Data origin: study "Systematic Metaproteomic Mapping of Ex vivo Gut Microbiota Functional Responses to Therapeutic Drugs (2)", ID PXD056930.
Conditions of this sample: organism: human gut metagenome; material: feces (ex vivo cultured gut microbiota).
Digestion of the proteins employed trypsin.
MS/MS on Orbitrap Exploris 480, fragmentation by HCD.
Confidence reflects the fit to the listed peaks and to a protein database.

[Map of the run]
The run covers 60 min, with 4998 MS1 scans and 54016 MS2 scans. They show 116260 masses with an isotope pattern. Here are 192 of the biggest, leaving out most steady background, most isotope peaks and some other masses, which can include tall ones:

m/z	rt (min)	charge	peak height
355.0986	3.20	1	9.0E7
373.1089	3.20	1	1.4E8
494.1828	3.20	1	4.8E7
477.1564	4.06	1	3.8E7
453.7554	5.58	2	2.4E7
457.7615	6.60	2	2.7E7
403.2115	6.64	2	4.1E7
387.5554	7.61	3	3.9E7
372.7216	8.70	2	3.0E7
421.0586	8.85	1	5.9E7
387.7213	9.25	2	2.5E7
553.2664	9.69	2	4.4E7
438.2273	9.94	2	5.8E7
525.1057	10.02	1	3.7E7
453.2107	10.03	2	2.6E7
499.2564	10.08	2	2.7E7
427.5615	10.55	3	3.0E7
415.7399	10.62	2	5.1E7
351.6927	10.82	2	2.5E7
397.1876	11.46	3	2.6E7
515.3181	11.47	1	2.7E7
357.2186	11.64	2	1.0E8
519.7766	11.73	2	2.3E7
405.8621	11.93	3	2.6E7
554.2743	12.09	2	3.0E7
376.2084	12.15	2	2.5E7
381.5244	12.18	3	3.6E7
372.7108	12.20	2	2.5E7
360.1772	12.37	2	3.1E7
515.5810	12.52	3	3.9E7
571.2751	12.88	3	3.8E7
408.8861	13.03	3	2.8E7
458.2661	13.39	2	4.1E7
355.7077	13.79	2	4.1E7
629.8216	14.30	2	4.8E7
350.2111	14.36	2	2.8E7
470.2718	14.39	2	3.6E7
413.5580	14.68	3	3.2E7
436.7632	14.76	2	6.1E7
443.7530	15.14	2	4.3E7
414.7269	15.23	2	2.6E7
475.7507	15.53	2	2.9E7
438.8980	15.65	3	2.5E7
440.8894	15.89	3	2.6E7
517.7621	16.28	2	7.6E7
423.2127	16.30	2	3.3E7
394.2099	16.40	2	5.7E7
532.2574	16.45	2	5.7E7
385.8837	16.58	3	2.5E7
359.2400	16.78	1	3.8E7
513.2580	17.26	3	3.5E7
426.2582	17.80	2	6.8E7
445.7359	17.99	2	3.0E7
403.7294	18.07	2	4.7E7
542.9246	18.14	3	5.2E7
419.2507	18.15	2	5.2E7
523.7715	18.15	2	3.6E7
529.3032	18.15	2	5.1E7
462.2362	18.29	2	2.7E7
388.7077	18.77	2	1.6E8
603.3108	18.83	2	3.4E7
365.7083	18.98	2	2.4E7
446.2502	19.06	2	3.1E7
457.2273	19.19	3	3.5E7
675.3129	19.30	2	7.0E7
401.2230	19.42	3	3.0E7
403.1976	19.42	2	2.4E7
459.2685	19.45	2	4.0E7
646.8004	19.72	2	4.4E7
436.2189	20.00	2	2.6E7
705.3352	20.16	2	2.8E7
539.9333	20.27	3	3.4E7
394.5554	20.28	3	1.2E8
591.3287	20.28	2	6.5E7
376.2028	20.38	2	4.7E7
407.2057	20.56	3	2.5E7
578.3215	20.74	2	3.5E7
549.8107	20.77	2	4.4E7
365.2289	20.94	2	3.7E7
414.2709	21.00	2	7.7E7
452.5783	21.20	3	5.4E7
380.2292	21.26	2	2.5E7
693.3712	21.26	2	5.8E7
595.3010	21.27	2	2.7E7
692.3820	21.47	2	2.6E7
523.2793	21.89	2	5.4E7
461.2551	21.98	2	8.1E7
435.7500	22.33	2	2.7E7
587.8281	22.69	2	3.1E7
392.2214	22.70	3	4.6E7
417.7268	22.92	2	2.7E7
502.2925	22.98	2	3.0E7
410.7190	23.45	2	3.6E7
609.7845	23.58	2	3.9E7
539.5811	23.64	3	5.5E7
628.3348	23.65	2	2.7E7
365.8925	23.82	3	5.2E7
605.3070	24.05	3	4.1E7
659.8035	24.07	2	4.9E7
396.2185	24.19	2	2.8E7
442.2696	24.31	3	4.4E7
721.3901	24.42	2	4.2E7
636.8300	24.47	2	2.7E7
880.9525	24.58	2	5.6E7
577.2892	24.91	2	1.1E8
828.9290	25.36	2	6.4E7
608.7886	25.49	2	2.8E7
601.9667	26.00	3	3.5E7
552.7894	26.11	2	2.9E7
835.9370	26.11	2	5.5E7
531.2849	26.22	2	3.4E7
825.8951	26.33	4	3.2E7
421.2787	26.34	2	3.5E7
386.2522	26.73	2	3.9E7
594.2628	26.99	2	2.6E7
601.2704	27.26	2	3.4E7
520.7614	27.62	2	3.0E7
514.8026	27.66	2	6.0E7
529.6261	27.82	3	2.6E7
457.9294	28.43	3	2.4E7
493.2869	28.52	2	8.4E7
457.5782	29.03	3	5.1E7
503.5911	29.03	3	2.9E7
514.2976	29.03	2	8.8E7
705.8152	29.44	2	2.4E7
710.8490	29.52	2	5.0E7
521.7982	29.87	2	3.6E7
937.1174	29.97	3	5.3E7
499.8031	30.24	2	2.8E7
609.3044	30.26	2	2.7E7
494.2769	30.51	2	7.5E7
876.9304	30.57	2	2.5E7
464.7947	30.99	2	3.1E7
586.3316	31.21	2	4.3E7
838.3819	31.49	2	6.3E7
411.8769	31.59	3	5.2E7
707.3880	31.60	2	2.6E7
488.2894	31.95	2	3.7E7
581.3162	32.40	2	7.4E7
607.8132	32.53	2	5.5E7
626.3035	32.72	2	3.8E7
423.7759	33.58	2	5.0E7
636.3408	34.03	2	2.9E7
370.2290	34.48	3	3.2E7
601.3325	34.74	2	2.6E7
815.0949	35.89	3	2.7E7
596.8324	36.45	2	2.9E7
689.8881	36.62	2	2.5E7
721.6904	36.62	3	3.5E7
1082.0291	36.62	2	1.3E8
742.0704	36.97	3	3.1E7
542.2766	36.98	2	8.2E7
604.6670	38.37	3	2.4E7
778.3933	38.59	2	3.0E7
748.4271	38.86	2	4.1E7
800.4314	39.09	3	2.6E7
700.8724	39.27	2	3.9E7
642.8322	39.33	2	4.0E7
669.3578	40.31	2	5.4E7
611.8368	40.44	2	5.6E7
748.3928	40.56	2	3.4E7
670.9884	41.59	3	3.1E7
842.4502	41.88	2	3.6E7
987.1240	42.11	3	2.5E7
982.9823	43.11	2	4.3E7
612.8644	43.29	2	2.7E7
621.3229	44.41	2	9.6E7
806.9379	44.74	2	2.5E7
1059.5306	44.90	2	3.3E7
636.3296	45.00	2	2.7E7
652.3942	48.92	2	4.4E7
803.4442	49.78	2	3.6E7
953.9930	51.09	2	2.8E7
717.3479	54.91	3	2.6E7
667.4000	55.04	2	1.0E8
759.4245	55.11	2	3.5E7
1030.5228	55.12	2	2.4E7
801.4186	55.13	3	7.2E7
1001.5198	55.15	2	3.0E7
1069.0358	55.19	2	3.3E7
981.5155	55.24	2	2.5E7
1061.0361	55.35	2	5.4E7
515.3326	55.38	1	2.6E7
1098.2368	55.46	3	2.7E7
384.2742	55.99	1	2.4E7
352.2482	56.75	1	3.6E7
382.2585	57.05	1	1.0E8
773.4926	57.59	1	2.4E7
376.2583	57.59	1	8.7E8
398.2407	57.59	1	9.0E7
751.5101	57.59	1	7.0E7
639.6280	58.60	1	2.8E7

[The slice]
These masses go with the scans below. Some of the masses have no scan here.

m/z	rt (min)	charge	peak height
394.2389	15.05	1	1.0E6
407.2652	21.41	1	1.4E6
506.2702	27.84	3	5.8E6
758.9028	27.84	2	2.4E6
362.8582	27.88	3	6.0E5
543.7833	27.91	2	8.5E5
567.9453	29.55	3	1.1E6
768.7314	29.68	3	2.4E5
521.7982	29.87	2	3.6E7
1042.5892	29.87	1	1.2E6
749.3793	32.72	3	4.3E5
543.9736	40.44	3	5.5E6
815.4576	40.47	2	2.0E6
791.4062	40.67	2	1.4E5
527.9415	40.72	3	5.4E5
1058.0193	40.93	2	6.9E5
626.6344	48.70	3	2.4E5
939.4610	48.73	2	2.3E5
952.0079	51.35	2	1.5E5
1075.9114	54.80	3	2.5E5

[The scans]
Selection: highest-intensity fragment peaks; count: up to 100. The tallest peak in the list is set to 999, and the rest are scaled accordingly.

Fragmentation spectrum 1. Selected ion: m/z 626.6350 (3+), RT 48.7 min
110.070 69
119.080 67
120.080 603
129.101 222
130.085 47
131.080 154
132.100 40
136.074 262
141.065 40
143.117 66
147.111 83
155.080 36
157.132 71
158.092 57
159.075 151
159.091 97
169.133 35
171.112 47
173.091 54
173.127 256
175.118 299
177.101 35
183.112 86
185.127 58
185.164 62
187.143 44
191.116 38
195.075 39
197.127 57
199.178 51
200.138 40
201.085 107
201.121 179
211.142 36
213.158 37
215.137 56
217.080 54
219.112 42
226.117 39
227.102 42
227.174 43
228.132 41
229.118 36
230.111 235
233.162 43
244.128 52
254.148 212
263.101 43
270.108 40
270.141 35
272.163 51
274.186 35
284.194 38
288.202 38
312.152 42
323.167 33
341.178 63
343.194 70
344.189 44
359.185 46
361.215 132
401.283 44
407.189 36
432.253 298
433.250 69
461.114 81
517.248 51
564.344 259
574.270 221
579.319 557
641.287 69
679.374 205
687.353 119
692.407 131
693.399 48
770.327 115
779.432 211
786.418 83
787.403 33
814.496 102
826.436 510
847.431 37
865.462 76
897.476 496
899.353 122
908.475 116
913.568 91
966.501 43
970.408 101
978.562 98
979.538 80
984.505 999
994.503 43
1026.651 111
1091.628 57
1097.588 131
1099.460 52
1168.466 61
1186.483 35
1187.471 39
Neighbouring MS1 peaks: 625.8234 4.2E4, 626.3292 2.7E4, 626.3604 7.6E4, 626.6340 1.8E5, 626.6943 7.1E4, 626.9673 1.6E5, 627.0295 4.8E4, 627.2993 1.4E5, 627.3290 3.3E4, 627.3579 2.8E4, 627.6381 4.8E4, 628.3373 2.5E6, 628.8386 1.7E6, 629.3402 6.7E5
Ion assignments: [(175.118, "y1 +R"), (274.186, "y2 +V"), (361.215, "y3 +S"), (432.253, "y4 +A"), (579.319, "y5 +F"), (692.407, "y6 +L"), (779.432, "y7 +S"), (908.475, "y8 +E"), (244.128, "b2 +KD"), (407.189, "b3 +Y"), (641.287, "b5 +YA"), (770.327, "b6 +E"), (970.408, "b8 +EA"), (1099.460, "b9 +E"), (1186.483, "b10 +S"), (158.092, "y1-NH3"), (344.189, "y3-NH3"), (226.117, "b2-H2O"), (227.102, "b2-NH3"), (1168.466, "b10-H2O"), (120.080, "immonium F"), (136.074, "immonium Y")]
Putative peptide: KDYYAEEAESLFASVR, probability 99%

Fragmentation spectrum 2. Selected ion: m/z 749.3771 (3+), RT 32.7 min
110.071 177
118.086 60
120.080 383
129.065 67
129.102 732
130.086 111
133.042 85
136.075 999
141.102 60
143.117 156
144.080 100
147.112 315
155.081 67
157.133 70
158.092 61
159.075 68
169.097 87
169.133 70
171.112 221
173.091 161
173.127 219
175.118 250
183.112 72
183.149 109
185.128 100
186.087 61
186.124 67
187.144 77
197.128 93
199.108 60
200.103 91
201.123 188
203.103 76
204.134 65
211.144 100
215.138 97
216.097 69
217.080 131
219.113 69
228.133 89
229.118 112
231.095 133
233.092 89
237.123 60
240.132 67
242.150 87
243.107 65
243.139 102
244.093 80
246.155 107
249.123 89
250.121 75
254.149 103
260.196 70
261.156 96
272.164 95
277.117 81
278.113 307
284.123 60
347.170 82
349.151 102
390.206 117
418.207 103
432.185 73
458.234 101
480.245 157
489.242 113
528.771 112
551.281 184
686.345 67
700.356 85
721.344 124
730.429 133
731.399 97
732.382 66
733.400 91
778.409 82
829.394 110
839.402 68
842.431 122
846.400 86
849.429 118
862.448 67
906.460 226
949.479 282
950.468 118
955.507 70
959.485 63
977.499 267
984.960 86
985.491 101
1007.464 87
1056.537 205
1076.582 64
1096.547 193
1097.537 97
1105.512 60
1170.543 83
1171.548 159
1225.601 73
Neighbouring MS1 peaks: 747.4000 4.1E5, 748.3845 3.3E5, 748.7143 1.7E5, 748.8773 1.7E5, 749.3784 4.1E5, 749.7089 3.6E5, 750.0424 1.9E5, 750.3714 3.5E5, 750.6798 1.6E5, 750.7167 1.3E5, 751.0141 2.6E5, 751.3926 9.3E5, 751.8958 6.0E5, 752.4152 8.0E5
Ion assignments: [(147.112, "y1 +K"), (480.245, "y4 +GFE"), (551.281, "y5 +A"), (778.409, "y7 +NI"), (906.460, "y9 +GA"), (977.499, "y10 +A"), (1076.582, "y11 +V"), (849.429, "y17^2"), (949.479, "y19^2 +TV"), (278.113, "b2 +YN"), (349.151, "b3 +A"), (1007.464, "b10"), (1170.543, "b11 +Y"), (129.102, "y1-H2O"), (130.086, "y1-NH3"), (959.485, "y10-H2O"), (432.185, "b4-H2O"), (839.402, "b17-H2O^2"), (250.121, "a2"), (200.103, "internal AGA"), (228.133, "internal VAG"), (242.150, "internal IAG"), (243.107, "internal GAN"), (120.080, "immonium F"), (136.075, "immonium Y")]
Putative peptide: YNATVGGKTDYVAGANIAGFEK, probability 99%

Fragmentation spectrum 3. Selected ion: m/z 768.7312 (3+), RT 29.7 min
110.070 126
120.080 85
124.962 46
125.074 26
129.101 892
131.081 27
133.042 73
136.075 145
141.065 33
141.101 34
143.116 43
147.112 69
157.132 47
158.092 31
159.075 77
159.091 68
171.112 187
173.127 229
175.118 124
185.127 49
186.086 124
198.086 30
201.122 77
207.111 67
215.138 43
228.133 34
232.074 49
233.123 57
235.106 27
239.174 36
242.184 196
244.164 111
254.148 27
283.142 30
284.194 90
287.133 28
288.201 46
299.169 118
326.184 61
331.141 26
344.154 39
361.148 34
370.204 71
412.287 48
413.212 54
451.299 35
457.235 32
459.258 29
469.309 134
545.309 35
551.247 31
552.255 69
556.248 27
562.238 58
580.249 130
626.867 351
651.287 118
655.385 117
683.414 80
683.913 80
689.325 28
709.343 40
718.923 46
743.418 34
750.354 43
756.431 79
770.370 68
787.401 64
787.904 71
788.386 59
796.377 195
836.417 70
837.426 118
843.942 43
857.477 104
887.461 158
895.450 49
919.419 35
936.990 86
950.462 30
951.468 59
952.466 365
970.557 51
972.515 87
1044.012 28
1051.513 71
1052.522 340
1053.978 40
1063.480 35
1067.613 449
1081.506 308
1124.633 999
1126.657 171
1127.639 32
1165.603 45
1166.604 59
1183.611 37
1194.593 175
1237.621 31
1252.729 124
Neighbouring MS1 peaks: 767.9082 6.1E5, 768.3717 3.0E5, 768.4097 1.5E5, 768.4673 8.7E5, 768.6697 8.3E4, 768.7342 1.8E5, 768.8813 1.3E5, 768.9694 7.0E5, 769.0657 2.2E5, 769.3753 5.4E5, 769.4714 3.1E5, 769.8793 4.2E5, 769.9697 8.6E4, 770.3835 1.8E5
Ion assignments: [(147.112, "y1 +K"), (244.164, "y2 +P"), (743.418, "y7"), (787.401, "y14^2"), (843.942, "y15^2 +L"), (887.461, "y16^2 +S"), (936.990, "y17^2 +V"), (972.515, "y18^2 +A"), (1052.522, "y19^2 +C[+57.0215]"), (201.122, "b2 +TV"), (361.148, "b3 +C[+57.0215]"), (788.386, "b8"), (951.468, "b9 +Y"), (129.101, "y1-H2O"), (1044.012, "y19-NH3^2"), (770.370, "b8-H2O"), (173.127, "a2"), (133.042, "immonium C(cam)"), (136.075, "immonium Y"), (787.904, "y14^2 iso1")]
Putative peptide: TVC[+57.0215]AVSLGYRLPEDSNAARPK, probability 99%
Likely also present: VAIKGPLTTPVGGGIR (2+, m/z 768.47): b2 171.112, y1 175.118, b3 284.194, y2 288.201, b4 412.287, b5 469.309, y7 655.385, y8 756.431, y9 857.477, y10 970.557, y11 1067.613, y12 1124.633, y13 1252.729

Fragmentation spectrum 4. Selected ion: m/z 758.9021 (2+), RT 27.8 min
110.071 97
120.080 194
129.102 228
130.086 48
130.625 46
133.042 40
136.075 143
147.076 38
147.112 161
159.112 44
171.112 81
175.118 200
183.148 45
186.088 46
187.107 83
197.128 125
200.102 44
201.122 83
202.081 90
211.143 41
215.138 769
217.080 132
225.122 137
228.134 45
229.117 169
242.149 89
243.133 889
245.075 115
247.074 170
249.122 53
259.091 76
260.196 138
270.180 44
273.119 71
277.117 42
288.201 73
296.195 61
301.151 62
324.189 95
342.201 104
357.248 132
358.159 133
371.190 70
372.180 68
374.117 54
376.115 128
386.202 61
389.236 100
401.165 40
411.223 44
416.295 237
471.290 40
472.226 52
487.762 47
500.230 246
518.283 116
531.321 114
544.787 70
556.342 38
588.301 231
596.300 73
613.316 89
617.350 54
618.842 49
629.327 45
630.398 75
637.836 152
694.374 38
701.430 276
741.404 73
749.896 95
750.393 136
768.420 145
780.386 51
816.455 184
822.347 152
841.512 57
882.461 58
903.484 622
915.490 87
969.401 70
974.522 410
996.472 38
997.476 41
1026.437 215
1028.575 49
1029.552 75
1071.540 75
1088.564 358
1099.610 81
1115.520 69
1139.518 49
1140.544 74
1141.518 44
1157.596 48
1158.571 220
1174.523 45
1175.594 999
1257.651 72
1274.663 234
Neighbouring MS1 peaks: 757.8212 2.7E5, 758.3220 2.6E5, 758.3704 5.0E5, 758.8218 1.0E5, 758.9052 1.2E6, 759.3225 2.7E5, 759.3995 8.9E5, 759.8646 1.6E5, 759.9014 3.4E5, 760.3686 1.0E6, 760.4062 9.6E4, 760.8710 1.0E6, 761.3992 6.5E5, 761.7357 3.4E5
Ion assignments: [(175.118, "y1 +R"), (288.201, "y2 +L"), (416.295, "y3 +K"), (531.321, "y4 +D"), (701.430, "y6 +AV"), (816.455, "y7 +D"), (903.484, "y8 +S"), (974.522, "y9 +A"), (487.762, "y9^2"), (1088.564, "y10 +N"), (544.787, "y10^2"), (1175.594, "y11 +S"), (588.301, "y11^2"), (1274.663, "y12 +V"), (637.836, "y12^2"), (694.374, "y13^2 +L"), (243.133, "b2 +EL"), (342.201, "b3 +V"), (1071.540, "y10-NH3"), (1158.571, "y11-NH3"), (629.327, "y12-NH3^2"), (225.122, "b2-H2O"), (324.189, "b3-H2O"), (411.223, "b4-H2O"), (596.300, "b6-H2O"), (215.138, "a2"), (749.896, "parent-H2O^2"), (159.112, "internal VS-CO"), (171.112, "internal AV"), (186.088, "internal NA"), (187.107, "internal VS"), (202.081, "internal SN"), (273.119, "internal SNA"), (301.151, "internal VSN"), (401.165, "internal DAVD"), (750.393, "parent-H2O^2 iso1")]
Putative peptide: ELVSNASDAVDKLR, probability 99%
Likely also present: MDELGFGNC[+57.0215]TNTR (2+, m/z 757.82): b2 247.074, b3 376.115, y7 822.347, y9 1026.437, y10 1139.518

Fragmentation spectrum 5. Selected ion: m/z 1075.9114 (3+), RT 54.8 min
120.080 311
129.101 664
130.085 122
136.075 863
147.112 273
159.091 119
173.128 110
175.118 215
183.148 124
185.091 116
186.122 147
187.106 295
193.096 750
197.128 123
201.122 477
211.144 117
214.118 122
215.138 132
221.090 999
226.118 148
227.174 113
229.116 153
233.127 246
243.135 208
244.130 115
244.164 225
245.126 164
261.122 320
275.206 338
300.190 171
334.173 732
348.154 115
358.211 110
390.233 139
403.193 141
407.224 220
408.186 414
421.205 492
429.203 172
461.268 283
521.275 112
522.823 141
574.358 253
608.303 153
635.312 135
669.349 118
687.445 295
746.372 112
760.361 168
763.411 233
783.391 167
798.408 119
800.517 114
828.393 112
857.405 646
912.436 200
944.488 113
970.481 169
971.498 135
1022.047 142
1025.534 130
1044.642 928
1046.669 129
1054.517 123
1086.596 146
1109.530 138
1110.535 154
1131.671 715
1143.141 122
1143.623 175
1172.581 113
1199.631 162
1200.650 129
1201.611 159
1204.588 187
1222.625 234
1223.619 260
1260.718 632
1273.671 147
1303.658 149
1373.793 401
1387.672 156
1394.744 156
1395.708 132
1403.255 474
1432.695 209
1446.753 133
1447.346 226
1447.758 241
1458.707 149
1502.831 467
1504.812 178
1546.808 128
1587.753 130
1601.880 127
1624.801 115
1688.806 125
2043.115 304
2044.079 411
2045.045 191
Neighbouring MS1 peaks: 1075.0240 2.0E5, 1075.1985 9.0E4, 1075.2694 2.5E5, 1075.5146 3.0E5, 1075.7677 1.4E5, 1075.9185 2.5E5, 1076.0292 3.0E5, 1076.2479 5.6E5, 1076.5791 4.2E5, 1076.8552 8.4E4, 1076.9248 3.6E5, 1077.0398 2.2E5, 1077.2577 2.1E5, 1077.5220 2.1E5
Ion assignments: [(147.112, "y1 +K"), (275.206, "y2 +K"), (390.233, "y3 +D"), (461.268, "y4 +A"), (574.358, "y5 +L"), (687.445, "y6 +L"), (800.517, "y7 +I"), (1044.642, "y9 +PF"), (522.823, "y9^2"), (1131.671, "y10 +S"), (1260.718, "y11 +E"), (1373.793, "y12 +L"), (1502.831, "y13 +E"), (1601.880, "y14 +V"), (2043.115, "y19"), (1022.047, "y19^2"), (1403.255, "y25^2"), (1446.753, "y26^2 +S"), (221.090, "b2 +GY"), (334.173, "b3 +L"), (421.205, "b4 +S"), (828.393, "b7 +PYF"), (1395.708, "b12"), (1624.801, "b15 +TGA"), (129.101, "y1-H2O"), (130.085, "y1-NH3"), (187.106, "y3-NH3^2"), (1394.744, "y25-NH3^2"), (403.193, "b4-H2O"), (1204.588, "b22-H2O^2"), (193.096, "a2"), (173.128, "internal LS-CO"), (185.091, "internal SP"), (201.122, "internal LS"), (227.174, "internal IL"), (229.116, "internal VE"), (233.127, "internal PY-CO"), (244.130, "internal DK"), (245.126, "internal PF"), (261.122, "internal PY"), (348.154, "internal SPY"), (358.211, "internal PFI"), (408.186, "internal PYF"), (521.275, "internal PYFI"), (635.312, "internal PYFIN"), (763.411, "internal PYFINK"), (120.080, "immonium F"), (136.075, "immonium Y")]
Putative peptide: GYLSPYFINKPDTGAVELESPFILLADKK, probability 99%

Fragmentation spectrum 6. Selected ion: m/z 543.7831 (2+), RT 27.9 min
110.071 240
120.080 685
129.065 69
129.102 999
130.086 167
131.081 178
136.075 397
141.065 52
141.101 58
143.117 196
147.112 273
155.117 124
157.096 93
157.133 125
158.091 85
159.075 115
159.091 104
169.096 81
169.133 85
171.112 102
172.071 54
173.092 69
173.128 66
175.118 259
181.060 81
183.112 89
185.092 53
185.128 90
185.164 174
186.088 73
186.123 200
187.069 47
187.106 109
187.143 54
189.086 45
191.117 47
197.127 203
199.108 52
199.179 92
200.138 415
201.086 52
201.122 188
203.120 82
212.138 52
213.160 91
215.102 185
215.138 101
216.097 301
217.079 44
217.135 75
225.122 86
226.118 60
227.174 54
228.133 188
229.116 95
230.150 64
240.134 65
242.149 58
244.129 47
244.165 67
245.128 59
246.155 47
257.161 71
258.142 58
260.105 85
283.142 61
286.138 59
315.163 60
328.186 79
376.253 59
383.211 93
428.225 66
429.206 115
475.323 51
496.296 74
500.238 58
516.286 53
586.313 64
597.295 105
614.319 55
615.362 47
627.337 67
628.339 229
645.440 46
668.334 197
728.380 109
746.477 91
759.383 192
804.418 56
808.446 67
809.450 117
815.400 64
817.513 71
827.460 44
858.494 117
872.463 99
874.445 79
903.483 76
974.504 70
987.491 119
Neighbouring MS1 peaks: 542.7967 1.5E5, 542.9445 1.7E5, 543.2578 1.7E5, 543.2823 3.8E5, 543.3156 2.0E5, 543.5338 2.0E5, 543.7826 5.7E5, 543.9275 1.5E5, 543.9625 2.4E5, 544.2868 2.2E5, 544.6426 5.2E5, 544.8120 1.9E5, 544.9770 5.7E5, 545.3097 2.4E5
Ion assignments: [(147.112, "y1 +K"), (428.225, "y4 +SGH"), (628.339, "y6 +SL"), (759.383, "y7 +M"), (872.463, "y8 +L"), (987.491, "y9 +D"), (215.102, "b2 +VD"), (328.186, "b3 +L"), (129.102, "y1-H2O"), (130.086, "y1-NH3"), (187.106, "a2"), (110.071, "immonium H")]
Putative peptide: VDLMSLSGHK, probability 90%

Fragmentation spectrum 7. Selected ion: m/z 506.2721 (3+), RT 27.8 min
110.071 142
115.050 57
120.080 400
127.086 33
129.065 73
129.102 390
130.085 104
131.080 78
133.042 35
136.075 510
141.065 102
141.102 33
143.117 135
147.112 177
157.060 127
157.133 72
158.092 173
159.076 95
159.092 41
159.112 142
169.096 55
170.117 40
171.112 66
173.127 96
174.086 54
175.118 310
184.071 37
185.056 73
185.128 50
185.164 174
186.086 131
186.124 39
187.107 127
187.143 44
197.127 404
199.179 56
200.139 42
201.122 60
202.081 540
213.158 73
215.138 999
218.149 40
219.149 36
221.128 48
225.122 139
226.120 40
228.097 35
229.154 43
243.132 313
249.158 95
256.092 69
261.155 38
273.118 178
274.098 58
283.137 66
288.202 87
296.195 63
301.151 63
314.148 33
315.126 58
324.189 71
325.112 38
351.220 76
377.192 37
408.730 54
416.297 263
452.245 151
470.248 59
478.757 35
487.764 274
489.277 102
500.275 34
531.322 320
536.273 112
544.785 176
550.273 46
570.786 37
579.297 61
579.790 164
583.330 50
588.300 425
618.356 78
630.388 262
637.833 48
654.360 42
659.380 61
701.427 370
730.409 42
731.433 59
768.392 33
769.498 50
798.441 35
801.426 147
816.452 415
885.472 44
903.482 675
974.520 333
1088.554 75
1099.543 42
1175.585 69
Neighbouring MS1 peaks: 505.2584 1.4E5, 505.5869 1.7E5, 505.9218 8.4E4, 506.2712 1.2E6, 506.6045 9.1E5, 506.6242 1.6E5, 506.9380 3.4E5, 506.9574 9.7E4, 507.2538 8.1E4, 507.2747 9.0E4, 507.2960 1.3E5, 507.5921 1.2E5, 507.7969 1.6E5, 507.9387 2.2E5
Same neutral mass as scan 4, in a different charge state and at about the same time. Shared peaks include that scan's y8, y9, y9^2, y10, y10^2, y11, y11^2 and y12^2.
Ion assignments: [(175.118, "y1 +R"), (288.202, "y2 +L"), (416.297, "y3 +K"), (531.322, "y4 +D"), (630.388, "y5 +V"), (701.427, "y6 +A"), (351.220, "y6^2"), (816.452, "y7 +D"), (408.730, "y7^2"), (903.482, "y8 +S"), (452.245, "y8^2"), (974.520, "y9 +A"), (487.764, "y9^2"), (1088.554, "y10 +N"), (544.785, "y10^2"), (1175.585, "y11 +S"), (588.300, "y11^2"), (637.833, "y12^2 +V"), (243.132, "b2 +EL"), (158.092, "y1-NH3"), (200.139, "y3-NH3^2"), (798.441, "y7-H2O"), (885.472, "y8-H2O"), (478.757, "y9-H2O^2"), (536.273, "y10-NH3^2"), (579.297, "y11-H2O^2"), (579.790, "y11-NH3^2"), (225.122, "b2-H2O"), (324.189, "b3-H2O"), (215.138, "a2"), (131.080, "internal AS-CO"), (141.065, "internal AS-H2O"), (143.117, "internal AV-CO"), (159.076, "internal AS"), (159.112, "internal VS-CO"), (169.096, "internal VS-H2O"), (171.112, "internal AV"), (174.086, "internal SN-CO"), (184.071, "internal SN-H2O"), (185.164, "internal LV-CO"), (186.086, "internal NA"), (187.107, "internal VS"), (202.081, "internal SN"), (213.158, "internal LV"), (273.118, "internal SNA"), (283.137, "internal VSN-H2O"), (301.151, "internal VSN")]
Putative peptide: ELVSNASDAVDKLR, probability 99%

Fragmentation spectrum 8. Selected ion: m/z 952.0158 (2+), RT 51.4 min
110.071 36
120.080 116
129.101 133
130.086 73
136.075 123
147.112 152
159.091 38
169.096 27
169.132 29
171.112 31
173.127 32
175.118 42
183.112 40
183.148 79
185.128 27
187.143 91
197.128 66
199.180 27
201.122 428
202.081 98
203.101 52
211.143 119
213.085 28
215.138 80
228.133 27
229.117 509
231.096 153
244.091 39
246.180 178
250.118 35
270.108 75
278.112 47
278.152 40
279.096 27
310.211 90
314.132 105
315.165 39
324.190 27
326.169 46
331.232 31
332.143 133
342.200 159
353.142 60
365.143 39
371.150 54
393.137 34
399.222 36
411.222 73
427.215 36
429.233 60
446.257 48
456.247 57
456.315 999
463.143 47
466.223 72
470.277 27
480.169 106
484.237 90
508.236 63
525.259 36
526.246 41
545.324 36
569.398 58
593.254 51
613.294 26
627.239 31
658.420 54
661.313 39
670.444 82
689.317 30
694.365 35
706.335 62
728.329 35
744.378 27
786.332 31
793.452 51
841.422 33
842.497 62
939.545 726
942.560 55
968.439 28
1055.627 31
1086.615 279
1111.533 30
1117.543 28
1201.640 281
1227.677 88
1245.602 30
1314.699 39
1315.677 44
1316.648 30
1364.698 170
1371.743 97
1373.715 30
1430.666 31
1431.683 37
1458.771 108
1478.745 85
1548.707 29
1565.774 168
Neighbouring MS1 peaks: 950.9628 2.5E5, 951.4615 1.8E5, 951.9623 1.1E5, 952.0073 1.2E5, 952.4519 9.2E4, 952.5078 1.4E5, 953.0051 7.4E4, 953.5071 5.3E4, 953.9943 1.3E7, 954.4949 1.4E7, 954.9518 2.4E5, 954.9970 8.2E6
Ion assignments: [(147.112, "y1 +K"), (331.232, "y3 +AI"), (446.257, "y4 +D"), (545.324, "y5 +V"), (658.420, "y6 +L"), (942.560, "y9 +GQV"), (1055.627, "y10 +L"), (1227.677, "y12 +GD"), (1314.699, "y13 +S"), (1371.743, "y14 +G"), (1458.771, "y15 +S"), (231.096, "b2 +TE"), (332.143, "b3 +T"), (1245.602, "b13"), (129.101, "y1-H2O"), (130.086, "y1-NH3"), (429.233, "y4-NH3"), (213.085, "b2-H2O"), (314.132, "b3-H2O"), (427.215, "b4-H2O"), (203.101, "a2")]
Putative peptide: TETLSGSGDLGQVLVDAIK, probability 90%

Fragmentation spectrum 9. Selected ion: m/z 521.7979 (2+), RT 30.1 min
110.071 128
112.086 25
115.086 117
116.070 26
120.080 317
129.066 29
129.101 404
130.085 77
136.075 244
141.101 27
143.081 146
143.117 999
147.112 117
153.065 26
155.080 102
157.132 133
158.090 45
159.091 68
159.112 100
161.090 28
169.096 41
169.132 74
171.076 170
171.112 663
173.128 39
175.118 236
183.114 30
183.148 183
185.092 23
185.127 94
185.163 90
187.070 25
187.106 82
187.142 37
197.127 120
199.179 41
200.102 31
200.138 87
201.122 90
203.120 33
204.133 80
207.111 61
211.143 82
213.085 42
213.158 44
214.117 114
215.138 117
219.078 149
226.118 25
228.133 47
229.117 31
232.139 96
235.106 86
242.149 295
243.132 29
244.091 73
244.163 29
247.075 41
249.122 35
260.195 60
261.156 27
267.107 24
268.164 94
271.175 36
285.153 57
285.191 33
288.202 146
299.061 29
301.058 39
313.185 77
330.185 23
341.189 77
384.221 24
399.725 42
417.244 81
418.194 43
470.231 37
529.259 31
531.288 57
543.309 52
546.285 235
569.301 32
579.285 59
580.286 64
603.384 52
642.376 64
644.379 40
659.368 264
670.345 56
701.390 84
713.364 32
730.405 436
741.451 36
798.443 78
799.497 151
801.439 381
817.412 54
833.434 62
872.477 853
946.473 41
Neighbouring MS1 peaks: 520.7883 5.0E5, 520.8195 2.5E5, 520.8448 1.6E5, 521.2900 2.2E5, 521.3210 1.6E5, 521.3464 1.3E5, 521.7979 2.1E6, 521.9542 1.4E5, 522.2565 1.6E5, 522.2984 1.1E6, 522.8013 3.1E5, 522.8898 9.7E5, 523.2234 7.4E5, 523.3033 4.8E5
Ion assignments: [(175.118, "y1 +R"), (288.202, "y2 +L"), (417.244, "y3 +E"), (546.285, "y4 +E"), (659.368, "y5 +I"), (330.185, "y5^2"), (730.405, "y6 +A"), (801.439, "y7 +A"), (872.477, "y8 +A"), (171.112, "b2 +AV"), (242.149, "b3 +A"), (313.185, "b4 +A"), (384.221, "b5 +A"), (158.090, "y1-NH3"), (271.175, "y2-NH3"), (529.259, "y4-NH3"), (143.117, "a2"), (285.191, "a4"), (115.086, "internal AA-CO"), (143.081, "internal AA"), (157.132, "internal AI-CO"), (185.127, "internal AI"), (214.117, "internal AAA"), (215.138, "internal IE-CO"), (243.132, "internal IE"), (112.086, "immonium R-NH3")]
Putative peptide: AVAAAIEELR, probability 99%

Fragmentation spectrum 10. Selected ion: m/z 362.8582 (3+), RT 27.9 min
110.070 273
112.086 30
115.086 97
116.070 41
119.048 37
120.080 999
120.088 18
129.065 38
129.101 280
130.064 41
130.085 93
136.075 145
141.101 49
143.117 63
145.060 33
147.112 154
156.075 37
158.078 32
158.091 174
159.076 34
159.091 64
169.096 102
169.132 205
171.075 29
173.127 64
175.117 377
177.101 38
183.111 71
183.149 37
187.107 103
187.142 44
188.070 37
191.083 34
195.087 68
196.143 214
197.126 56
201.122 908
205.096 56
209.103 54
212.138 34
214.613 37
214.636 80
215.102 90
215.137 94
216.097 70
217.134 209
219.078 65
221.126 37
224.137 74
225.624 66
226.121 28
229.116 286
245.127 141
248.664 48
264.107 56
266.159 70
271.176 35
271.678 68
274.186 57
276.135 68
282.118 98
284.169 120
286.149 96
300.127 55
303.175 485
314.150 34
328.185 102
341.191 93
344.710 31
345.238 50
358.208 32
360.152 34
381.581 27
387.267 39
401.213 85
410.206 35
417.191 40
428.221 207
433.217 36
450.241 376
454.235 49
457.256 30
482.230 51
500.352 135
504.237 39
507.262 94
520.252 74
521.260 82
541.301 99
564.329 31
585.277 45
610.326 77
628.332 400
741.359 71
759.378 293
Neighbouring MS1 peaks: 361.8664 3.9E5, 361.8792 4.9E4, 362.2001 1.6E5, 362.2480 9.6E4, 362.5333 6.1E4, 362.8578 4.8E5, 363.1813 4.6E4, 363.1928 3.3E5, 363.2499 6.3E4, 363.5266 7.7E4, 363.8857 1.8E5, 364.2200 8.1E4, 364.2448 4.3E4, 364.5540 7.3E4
Same neutral mass as scan 6, in a different charge state and at about the same time. Recurring here: scan 6's b2, b3, y1, y4, y6 and y7.
Ion assignments: [(147.112, "y1 +K"), (284.169, "y2 +H"), (341.191, "y3 +G"), (428.221, "y4 +S"), (214.613, "y4^2"), (541.301, "y5 +L"), (628.332, "y6 +S"), (759.378, "y7 +M"), (215.102, "b2 +VD"), (328.185, "b3 +L"), (129.101, "y1-H2O"), (130.085, "y1-NH3"), (266.159, "y2-H2O"), (410.206, "y4-H2O"), (610.326, "y6-H2O"), (741.359, "y7-H2O"), (187.107, "a2"), (264.107, "internal SGH-H2O"), (282.118, "internal SGH"), (110.070, "immonium H")]
Putative peptide: VDLMSLSGHK, probability 99%

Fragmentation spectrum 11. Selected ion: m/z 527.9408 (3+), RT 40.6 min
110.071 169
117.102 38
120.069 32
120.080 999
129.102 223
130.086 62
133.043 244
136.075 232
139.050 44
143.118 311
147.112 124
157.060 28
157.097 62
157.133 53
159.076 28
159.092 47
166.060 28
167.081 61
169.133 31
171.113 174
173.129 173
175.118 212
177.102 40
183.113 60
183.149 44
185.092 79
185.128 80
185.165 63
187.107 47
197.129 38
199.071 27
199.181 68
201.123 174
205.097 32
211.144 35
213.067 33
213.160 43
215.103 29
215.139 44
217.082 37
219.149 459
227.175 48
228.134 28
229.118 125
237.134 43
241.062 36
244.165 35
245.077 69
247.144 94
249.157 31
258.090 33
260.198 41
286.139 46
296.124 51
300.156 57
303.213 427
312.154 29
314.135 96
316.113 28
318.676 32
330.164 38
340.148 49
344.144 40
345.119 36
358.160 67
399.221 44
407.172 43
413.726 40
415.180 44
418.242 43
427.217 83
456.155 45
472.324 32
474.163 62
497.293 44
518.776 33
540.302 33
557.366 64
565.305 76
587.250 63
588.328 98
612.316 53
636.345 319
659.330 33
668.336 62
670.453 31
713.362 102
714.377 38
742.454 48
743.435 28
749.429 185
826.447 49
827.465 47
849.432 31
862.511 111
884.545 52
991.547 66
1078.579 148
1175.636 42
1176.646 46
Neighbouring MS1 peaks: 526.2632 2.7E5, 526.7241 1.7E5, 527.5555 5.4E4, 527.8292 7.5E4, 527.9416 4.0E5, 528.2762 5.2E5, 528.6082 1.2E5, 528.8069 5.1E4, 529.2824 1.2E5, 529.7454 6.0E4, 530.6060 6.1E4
Ion assignments: [(175.118, "y1 +R"), (303.213, "y2 +K"), (418.242, "y3 +D"), (565.305, "y4 +F"), (636.345, "y5 +A"), (318.676, "y5^2"), (749.429, "y6 +I"), (862.511, "y7 +L"), (991.547, "y8 +E"), (1078.579, "y9 +S"), (1175.636, "y10 +P"), (588.328, "y10^2"), (668.336, "y11^2 +C[+57.0215]"), (247.144, "b2 +FV"), (407.172, "b3 +C[+57.0215]"), (659.330, "y11-H2O^2"), (219.149, "a2"), (296.124, "internal PSE-H2O"), (312.154, "internal SEL-H2O"), (314.135, "internal PSE"), (330.164, "internal SEL"), (345.119, "internal C[+57.0215]PS"), (427.217, "internal PSEL"), (474.163, "internal C[+57.0215]PSE"), (540.302, "internal PSELI"), (120.080, "immonium F"), (133.043, "immonium C(cam)"), (1176.646, "y10 iso1")]
Putative peptide: FVC[+57.0215]PSELIAFDKR, probability 99%

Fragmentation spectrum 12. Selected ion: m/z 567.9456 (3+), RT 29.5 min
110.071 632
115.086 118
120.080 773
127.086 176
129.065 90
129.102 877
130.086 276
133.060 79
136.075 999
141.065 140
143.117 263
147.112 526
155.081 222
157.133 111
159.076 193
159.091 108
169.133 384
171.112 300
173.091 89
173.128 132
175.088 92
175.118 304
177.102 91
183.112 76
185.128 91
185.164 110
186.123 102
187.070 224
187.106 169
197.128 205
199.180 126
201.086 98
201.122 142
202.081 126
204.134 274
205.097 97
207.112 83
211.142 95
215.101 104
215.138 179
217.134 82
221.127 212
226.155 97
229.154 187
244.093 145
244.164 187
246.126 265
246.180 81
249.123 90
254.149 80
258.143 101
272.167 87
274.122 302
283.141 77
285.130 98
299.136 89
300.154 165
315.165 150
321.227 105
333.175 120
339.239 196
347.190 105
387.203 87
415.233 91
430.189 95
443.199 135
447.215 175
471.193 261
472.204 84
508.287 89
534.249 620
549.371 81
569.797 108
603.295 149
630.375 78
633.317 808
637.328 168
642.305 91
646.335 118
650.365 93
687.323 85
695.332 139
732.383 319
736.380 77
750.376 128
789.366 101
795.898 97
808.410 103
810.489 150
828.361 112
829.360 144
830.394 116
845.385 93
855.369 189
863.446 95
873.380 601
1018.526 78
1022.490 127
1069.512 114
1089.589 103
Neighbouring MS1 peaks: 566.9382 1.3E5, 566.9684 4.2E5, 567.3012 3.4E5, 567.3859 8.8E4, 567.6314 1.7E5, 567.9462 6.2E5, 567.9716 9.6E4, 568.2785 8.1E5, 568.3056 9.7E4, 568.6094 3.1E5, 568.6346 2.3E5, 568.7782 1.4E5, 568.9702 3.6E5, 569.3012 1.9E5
Ion assignments: [(147.112, "y1 +K"), (204.134, "y2 +G"), (333.175, "y3 +E"), (447.215, "y4 +N"), (534.249, "y5 +S"), (633.317, "y6 +V"), (732.383, "y7 +V"), (187.070, "b2 +GE"), (471.193, "b4 +FH"), (873.380, "b8"), (1069.512, "b10 +PV"), (129.102, "y1-H2O"), (130.086, "y1-NH3"), (186.123, "y2-H2O"), (187.106, "y2-NH3"), (315.165, "y3-H2O"), (430.189, "y4-NH3"), (855.369, "b8-H2O"), (159.076, "a2"), (443.199, "a4"), (845.385, "a8"), (254.149, "internal GPV"), (110.071, "immonium H"), (120.080, "immonium F")]
Putative peptide: GEFHPFTGPVVSNEGK, probability 99%

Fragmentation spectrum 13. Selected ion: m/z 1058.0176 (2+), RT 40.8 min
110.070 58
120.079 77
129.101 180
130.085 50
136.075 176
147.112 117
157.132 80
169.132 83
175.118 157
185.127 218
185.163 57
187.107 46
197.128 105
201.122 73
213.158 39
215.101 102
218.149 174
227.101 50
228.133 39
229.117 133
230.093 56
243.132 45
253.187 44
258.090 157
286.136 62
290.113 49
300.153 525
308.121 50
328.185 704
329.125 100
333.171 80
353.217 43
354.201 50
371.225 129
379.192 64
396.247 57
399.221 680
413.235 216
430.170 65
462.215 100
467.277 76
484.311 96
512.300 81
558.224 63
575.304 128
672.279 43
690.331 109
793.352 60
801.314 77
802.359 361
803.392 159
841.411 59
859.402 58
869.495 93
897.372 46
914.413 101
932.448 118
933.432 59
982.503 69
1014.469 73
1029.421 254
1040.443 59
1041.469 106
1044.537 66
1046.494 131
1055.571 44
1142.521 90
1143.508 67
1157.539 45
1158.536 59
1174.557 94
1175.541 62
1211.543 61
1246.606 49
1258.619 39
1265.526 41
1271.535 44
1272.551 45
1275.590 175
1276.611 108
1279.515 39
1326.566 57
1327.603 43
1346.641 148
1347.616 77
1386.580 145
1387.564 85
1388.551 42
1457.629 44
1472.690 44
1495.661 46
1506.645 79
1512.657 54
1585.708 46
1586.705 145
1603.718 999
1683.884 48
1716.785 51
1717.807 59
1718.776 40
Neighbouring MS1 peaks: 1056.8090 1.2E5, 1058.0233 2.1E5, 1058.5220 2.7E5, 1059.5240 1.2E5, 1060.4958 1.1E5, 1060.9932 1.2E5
Ion assignments: [(147.112, "y1 +K"), (218.149, "y2 +A"), (333.171, "y3 +D"), (462.215, "y4 +E"), (575.304, "y5 +I"), (690.331, "y6 +D"), (932.448, "y8 +EL"), (1046.494, "y9 +N"), (1174.557, "y10 +Q"), (1275.590, "y11 +T"), (1346.641, "y12 +A"), (1506.645, "y13 +C[+57.0215]"), (1603.718, "y14 +P"), (802.359, "y14^2"), (1716.785, "y15 +L"), (215.101, "b2 +VD"), (328.185, "b3 +L"), (399.221, "b4 +A"), (512.300, "b5 +L"), (129.101, "y1-H2O"), (130.085, "y1-NH3"), (201.122, "y2-NH3"), (1157.539, "y10-NH3"), (1585.708, "y14-H2O"), (1586.705, "y14-NH3"), (793.352, "y14-H2O^2"), (187.107, "a2"), (371.225, "a4"), (484.311, "a5"), (157.132, "internal LA-CO"), (185.127, "internal LA"), (229.117, "internal DL"), (230.093, "internal PC[+57.0215]-CO"), (243.132, "internal EL"), (258.090, "internal PC[+57.0215]"), (300.153, "internal DLA"), (329.125, "internal PC[+57.0215]A"), (413.235, "internal DLAL"), (430.170, "internal PC[+57.0215]AT"), (1158.536, "y10-NH3 iso1")]
Putative peptide: VDLALPC[+57.0215]ATQNELDIEDAK, probability 99%

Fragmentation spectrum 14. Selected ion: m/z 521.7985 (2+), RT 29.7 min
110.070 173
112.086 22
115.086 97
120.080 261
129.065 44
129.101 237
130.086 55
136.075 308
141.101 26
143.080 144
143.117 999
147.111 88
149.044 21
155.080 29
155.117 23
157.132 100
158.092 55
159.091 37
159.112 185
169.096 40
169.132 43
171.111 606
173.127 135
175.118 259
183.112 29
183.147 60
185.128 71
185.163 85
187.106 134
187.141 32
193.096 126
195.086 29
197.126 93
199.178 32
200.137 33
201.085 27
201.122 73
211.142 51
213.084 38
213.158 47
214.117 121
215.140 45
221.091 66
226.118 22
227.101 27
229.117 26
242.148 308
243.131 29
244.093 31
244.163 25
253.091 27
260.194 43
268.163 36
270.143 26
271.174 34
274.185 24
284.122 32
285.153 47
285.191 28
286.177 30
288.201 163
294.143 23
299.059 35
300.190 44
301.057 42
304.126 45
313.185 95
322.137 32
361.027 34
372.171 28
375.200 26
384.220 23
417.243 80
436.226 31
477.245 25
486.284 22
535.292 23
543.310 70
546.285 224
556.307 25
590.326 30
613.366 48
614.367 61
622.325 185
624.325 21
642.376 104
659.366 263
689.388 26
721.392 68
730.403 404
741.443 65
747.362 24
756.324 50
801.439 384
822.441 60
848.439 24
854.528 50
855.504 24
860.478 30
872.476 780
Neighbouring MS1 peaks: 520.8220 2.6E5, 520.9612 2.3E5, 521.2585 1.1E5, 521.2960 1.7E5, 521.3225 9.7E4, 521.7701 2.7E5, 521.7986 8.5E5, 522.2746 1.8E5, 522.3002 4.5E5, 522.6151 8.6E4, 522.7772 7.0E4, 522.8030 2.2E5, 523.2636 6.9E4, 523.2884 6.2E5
The same precursor as scan 9 and at about the same time. Recurring here: that scan's y1, y2, y3, y4, y5, y6, y7 and y8.
Ion assignments: [(175.118, "y1 +R"), (288.201, "y2 +L"), (417.243, "y3 +E"), (546.285, "y4 +E"), (659.366, "y5 +I"), (730.403, "y6 +A"), (801.439, "y7 +A"), (872.476, "y8 +A"), (171.111, "b2 +AV"), (242.148, "b3 +A"), (313.185, "b4 +A"), (384.220, "b5 +A"), (158.092, "y1-NH3"), (271.174, "y2-NH3"), (143.117, "a2"), (285.191, "a4"), (115.086, "internal AA-CO"), (143.080, "internal AA"), (157.132, "internal AI-CO"), (185.128, "internal AI"), (214.117, "internal AAA"), (243.131, "internal IE"), (372.171, "internal IEE"), (112.086, "immonium R-NH3")]
Putative peptide: AVAAAIEELR, probability 99%
Likely also present: GYTVSVFNR (2+, m/z 521.77): b2 221.091, b3 322.137, y3 436.226, y4 535.292, y5 622.325, y6 721.392, y7 822.441

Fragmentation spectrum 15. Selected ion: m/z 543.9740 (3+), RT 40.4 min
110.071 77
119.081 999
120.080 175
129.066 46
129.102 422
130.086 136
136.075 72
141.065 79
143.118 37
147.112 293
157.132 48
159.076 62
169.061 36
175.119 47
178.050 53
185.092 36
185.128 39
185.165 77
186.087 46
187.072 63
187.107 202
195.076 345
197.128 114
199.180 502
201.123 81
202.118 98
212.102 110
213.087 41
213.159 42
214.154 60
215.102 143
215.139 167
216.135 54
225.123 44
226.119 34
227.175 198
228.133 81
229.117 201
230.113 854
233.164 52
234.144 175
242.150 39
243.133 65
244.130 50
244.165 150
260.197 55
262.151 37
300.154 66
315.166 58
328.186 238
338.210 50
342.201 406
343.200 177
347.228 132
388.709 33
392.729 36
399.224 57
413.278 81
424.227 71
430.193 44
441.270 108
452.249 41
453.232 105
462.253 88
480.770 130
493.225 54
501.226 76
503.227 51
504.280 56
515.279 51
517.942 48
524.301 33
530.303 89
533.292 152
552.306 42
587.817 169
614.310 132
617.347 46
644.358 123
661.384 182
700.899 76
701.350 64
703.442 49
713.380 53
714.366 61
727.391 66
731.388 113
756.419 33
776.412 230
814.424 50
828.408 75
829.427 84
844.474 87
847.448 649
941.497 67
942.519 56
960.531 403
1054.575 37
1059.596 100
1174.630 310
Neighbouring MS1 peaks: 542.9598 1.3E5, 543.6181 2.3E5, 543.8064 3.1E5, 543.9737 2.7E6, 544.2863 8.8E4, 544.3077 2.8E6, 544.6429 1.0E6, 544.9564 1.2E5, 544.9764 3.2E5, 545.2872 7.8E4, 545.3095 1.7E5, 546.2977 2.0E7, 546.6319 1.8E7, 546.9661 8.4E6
Ion assignments: [(147.112, "y1 +K"), (234.144, "y2 +S"), (347.228, "y3 +L"), (462.253, "y4 +D"), (533.292, "y5 +A"), (661.384, "y6 +K"), (776.412, "y7 +D"), (388.709, "y7^2"), (847.448, "y8 +A"), (424.227, "y8^2"), (960.531, "y9 +I"), (480.770, "y9^2"), (1059.596, "y10 +V"), (530.303, "y10^2"), (1174.630, "y11 +D"), (587.817, "y11^2"), (644.358, "y12^2 +I"), (700.899, "y13^2 +L"), (230.113, "b2 +TQ"), (343.200, "b3 +L"), (129.102, "y1-H2O"), (130.086, "y1-NH3"), (216.135, "y2-H2O"), (515.279, "y5-H2O"), (942.519, "y9-H2O"), (756.419, "y14-NH3^2"), (212.102, "b2-H2O"), (213.087, "b2-NH3"), (202.118, "a2"), (157.132, "internal IA-CO"), (159.076, "internal AD-CO"), (185.128, "internal IA"), (185.165, "internal VI-CO"), (187.072, "internal AD"), (187.107, "internal DV-CO"), (199.180, "internal LI-CO"), (201.123, "internal LS"), (213.159, "internal VI"), (214.154, "internal QL-CO"), (215.102, "internal DV"), (227.175, "internal LI"), (229.117, "internal ID"), (242.150, "internal QL"), (244.130, "internal DK"), (300.154, "internal IAD"), (315.166, "internal ADK"), (328.186, "internal IDV"), (342.201, "internal LID"), (399.224, "internal DVIA"), (430.193, "internal DKAD"), (441.270, "internal LIDV")]
Putative peptide: TQLIDVIADKADLSK, probability 99%

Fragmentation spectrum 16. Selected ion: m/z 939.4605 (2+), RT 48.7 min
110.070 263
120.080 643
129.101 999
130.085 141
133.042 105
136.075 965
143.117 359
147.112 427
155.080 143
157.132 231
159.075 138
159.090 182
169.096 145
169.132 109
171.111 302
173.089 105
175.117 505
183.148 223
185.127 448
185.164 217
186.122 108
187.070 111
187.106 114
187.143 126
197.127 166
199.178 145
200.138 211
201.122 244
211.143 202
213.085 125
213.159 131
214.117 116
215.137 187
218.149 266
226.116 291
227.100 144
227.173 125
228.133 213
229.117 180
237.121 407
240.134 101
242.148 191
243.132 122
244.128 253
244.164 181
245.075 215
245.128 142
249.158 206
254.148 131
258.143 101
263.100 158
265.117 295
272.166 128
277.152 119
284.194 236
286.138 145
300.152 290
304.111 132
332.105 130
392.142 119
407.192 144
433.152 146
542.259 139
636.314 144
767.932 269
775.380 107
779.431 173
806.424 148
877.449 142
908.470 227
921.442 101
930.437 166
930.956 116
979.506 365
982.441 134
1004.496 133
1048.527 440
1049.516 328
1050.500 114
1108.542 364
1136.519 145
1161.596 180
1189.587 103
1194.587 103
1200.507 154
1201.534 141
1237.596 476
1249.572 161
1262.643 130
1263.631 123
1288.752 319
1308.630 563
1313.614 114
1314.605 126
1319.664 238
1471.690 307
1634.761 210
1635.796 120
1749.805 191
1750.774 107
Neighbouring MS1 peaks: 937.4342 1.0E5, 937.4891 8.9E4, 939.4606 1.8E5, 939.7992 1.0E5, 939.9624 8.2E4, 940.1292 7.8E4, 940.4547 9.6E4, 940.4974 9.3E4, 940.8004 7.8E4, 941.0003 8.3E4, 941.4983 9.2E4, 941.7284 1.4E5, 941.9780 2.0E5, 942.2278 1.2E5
Same neutral mass as scan 1, at another charge and at about the same time. Shared peaks include scan 1's b2, b3, y1, y7 and y8.
Ion assignments: [(175.117, "y1 +R"), (779.431, "y7"), (908.470, "y8 +E"), (979.506, "y9 +A"), (1108.542, "y10 +E"), (1237.596, "y11 +E"), (1308.630, "y12 +A"), (1471.690, "y13 +Y"), (1634.761, "y14 +Y"), (1749.805, "y15 +D"), (244.128, "b2 +KD"), (407.192, "b3 +Y"), (226.116, "b2-H2O"), (227.100, "b2-NH3"), (930.437, "parent-H2O^2"), (240.134, "internal ASV-H2O"), (258.143, "internal ASV"), (120.080, "immonium F"), (136.075, "immonium Y")]
Putative peptide: KDYYAEEAESLFASVR, probability 90%

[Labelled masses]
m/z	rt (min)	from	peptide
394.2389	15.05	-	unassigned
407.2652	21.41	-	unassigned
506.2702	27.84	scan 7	ELVSNASDAVDKLR
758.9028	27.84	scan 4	ELVSNASDAVDKLR
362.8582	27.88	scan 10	VDLMSLSGHK
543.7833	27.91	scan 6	VDLMSLSGHK
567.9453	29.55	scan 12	GEFHPFTGPVVSNEGK
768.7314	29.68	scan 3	TVC[+57.0215]AVSLGYRLPEDSNAARPK
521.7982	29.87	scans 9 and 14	AVAAAIEELR
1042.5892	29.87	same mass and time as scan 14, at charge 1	AVAAAIEELR
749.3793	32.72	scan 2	YNATVGGKTDYVAGANIAGFEK
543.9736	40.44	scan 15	TQLIDVIADKADLSK
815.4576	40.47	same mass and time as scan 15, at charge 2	TQLIDVIADKADLSK
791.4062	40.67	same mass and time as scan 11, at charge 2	FVC[+57.0215]PSELIAFDKR
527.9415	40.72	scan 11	FVC[+57.0215]PSELIAFDKR
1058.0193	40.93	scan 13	VDLALPC[+57.0215]ATQNELDIEDAK
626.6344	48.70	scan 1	KDYYAEEAESLFASVR
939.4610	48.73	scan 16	KDYYAEEAESLFASVR
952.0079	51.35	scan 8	TETLSGSGDLGQVLVDAIK
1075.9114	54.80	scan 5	GYLSPYFINKPDTGAVELESPFILLADKK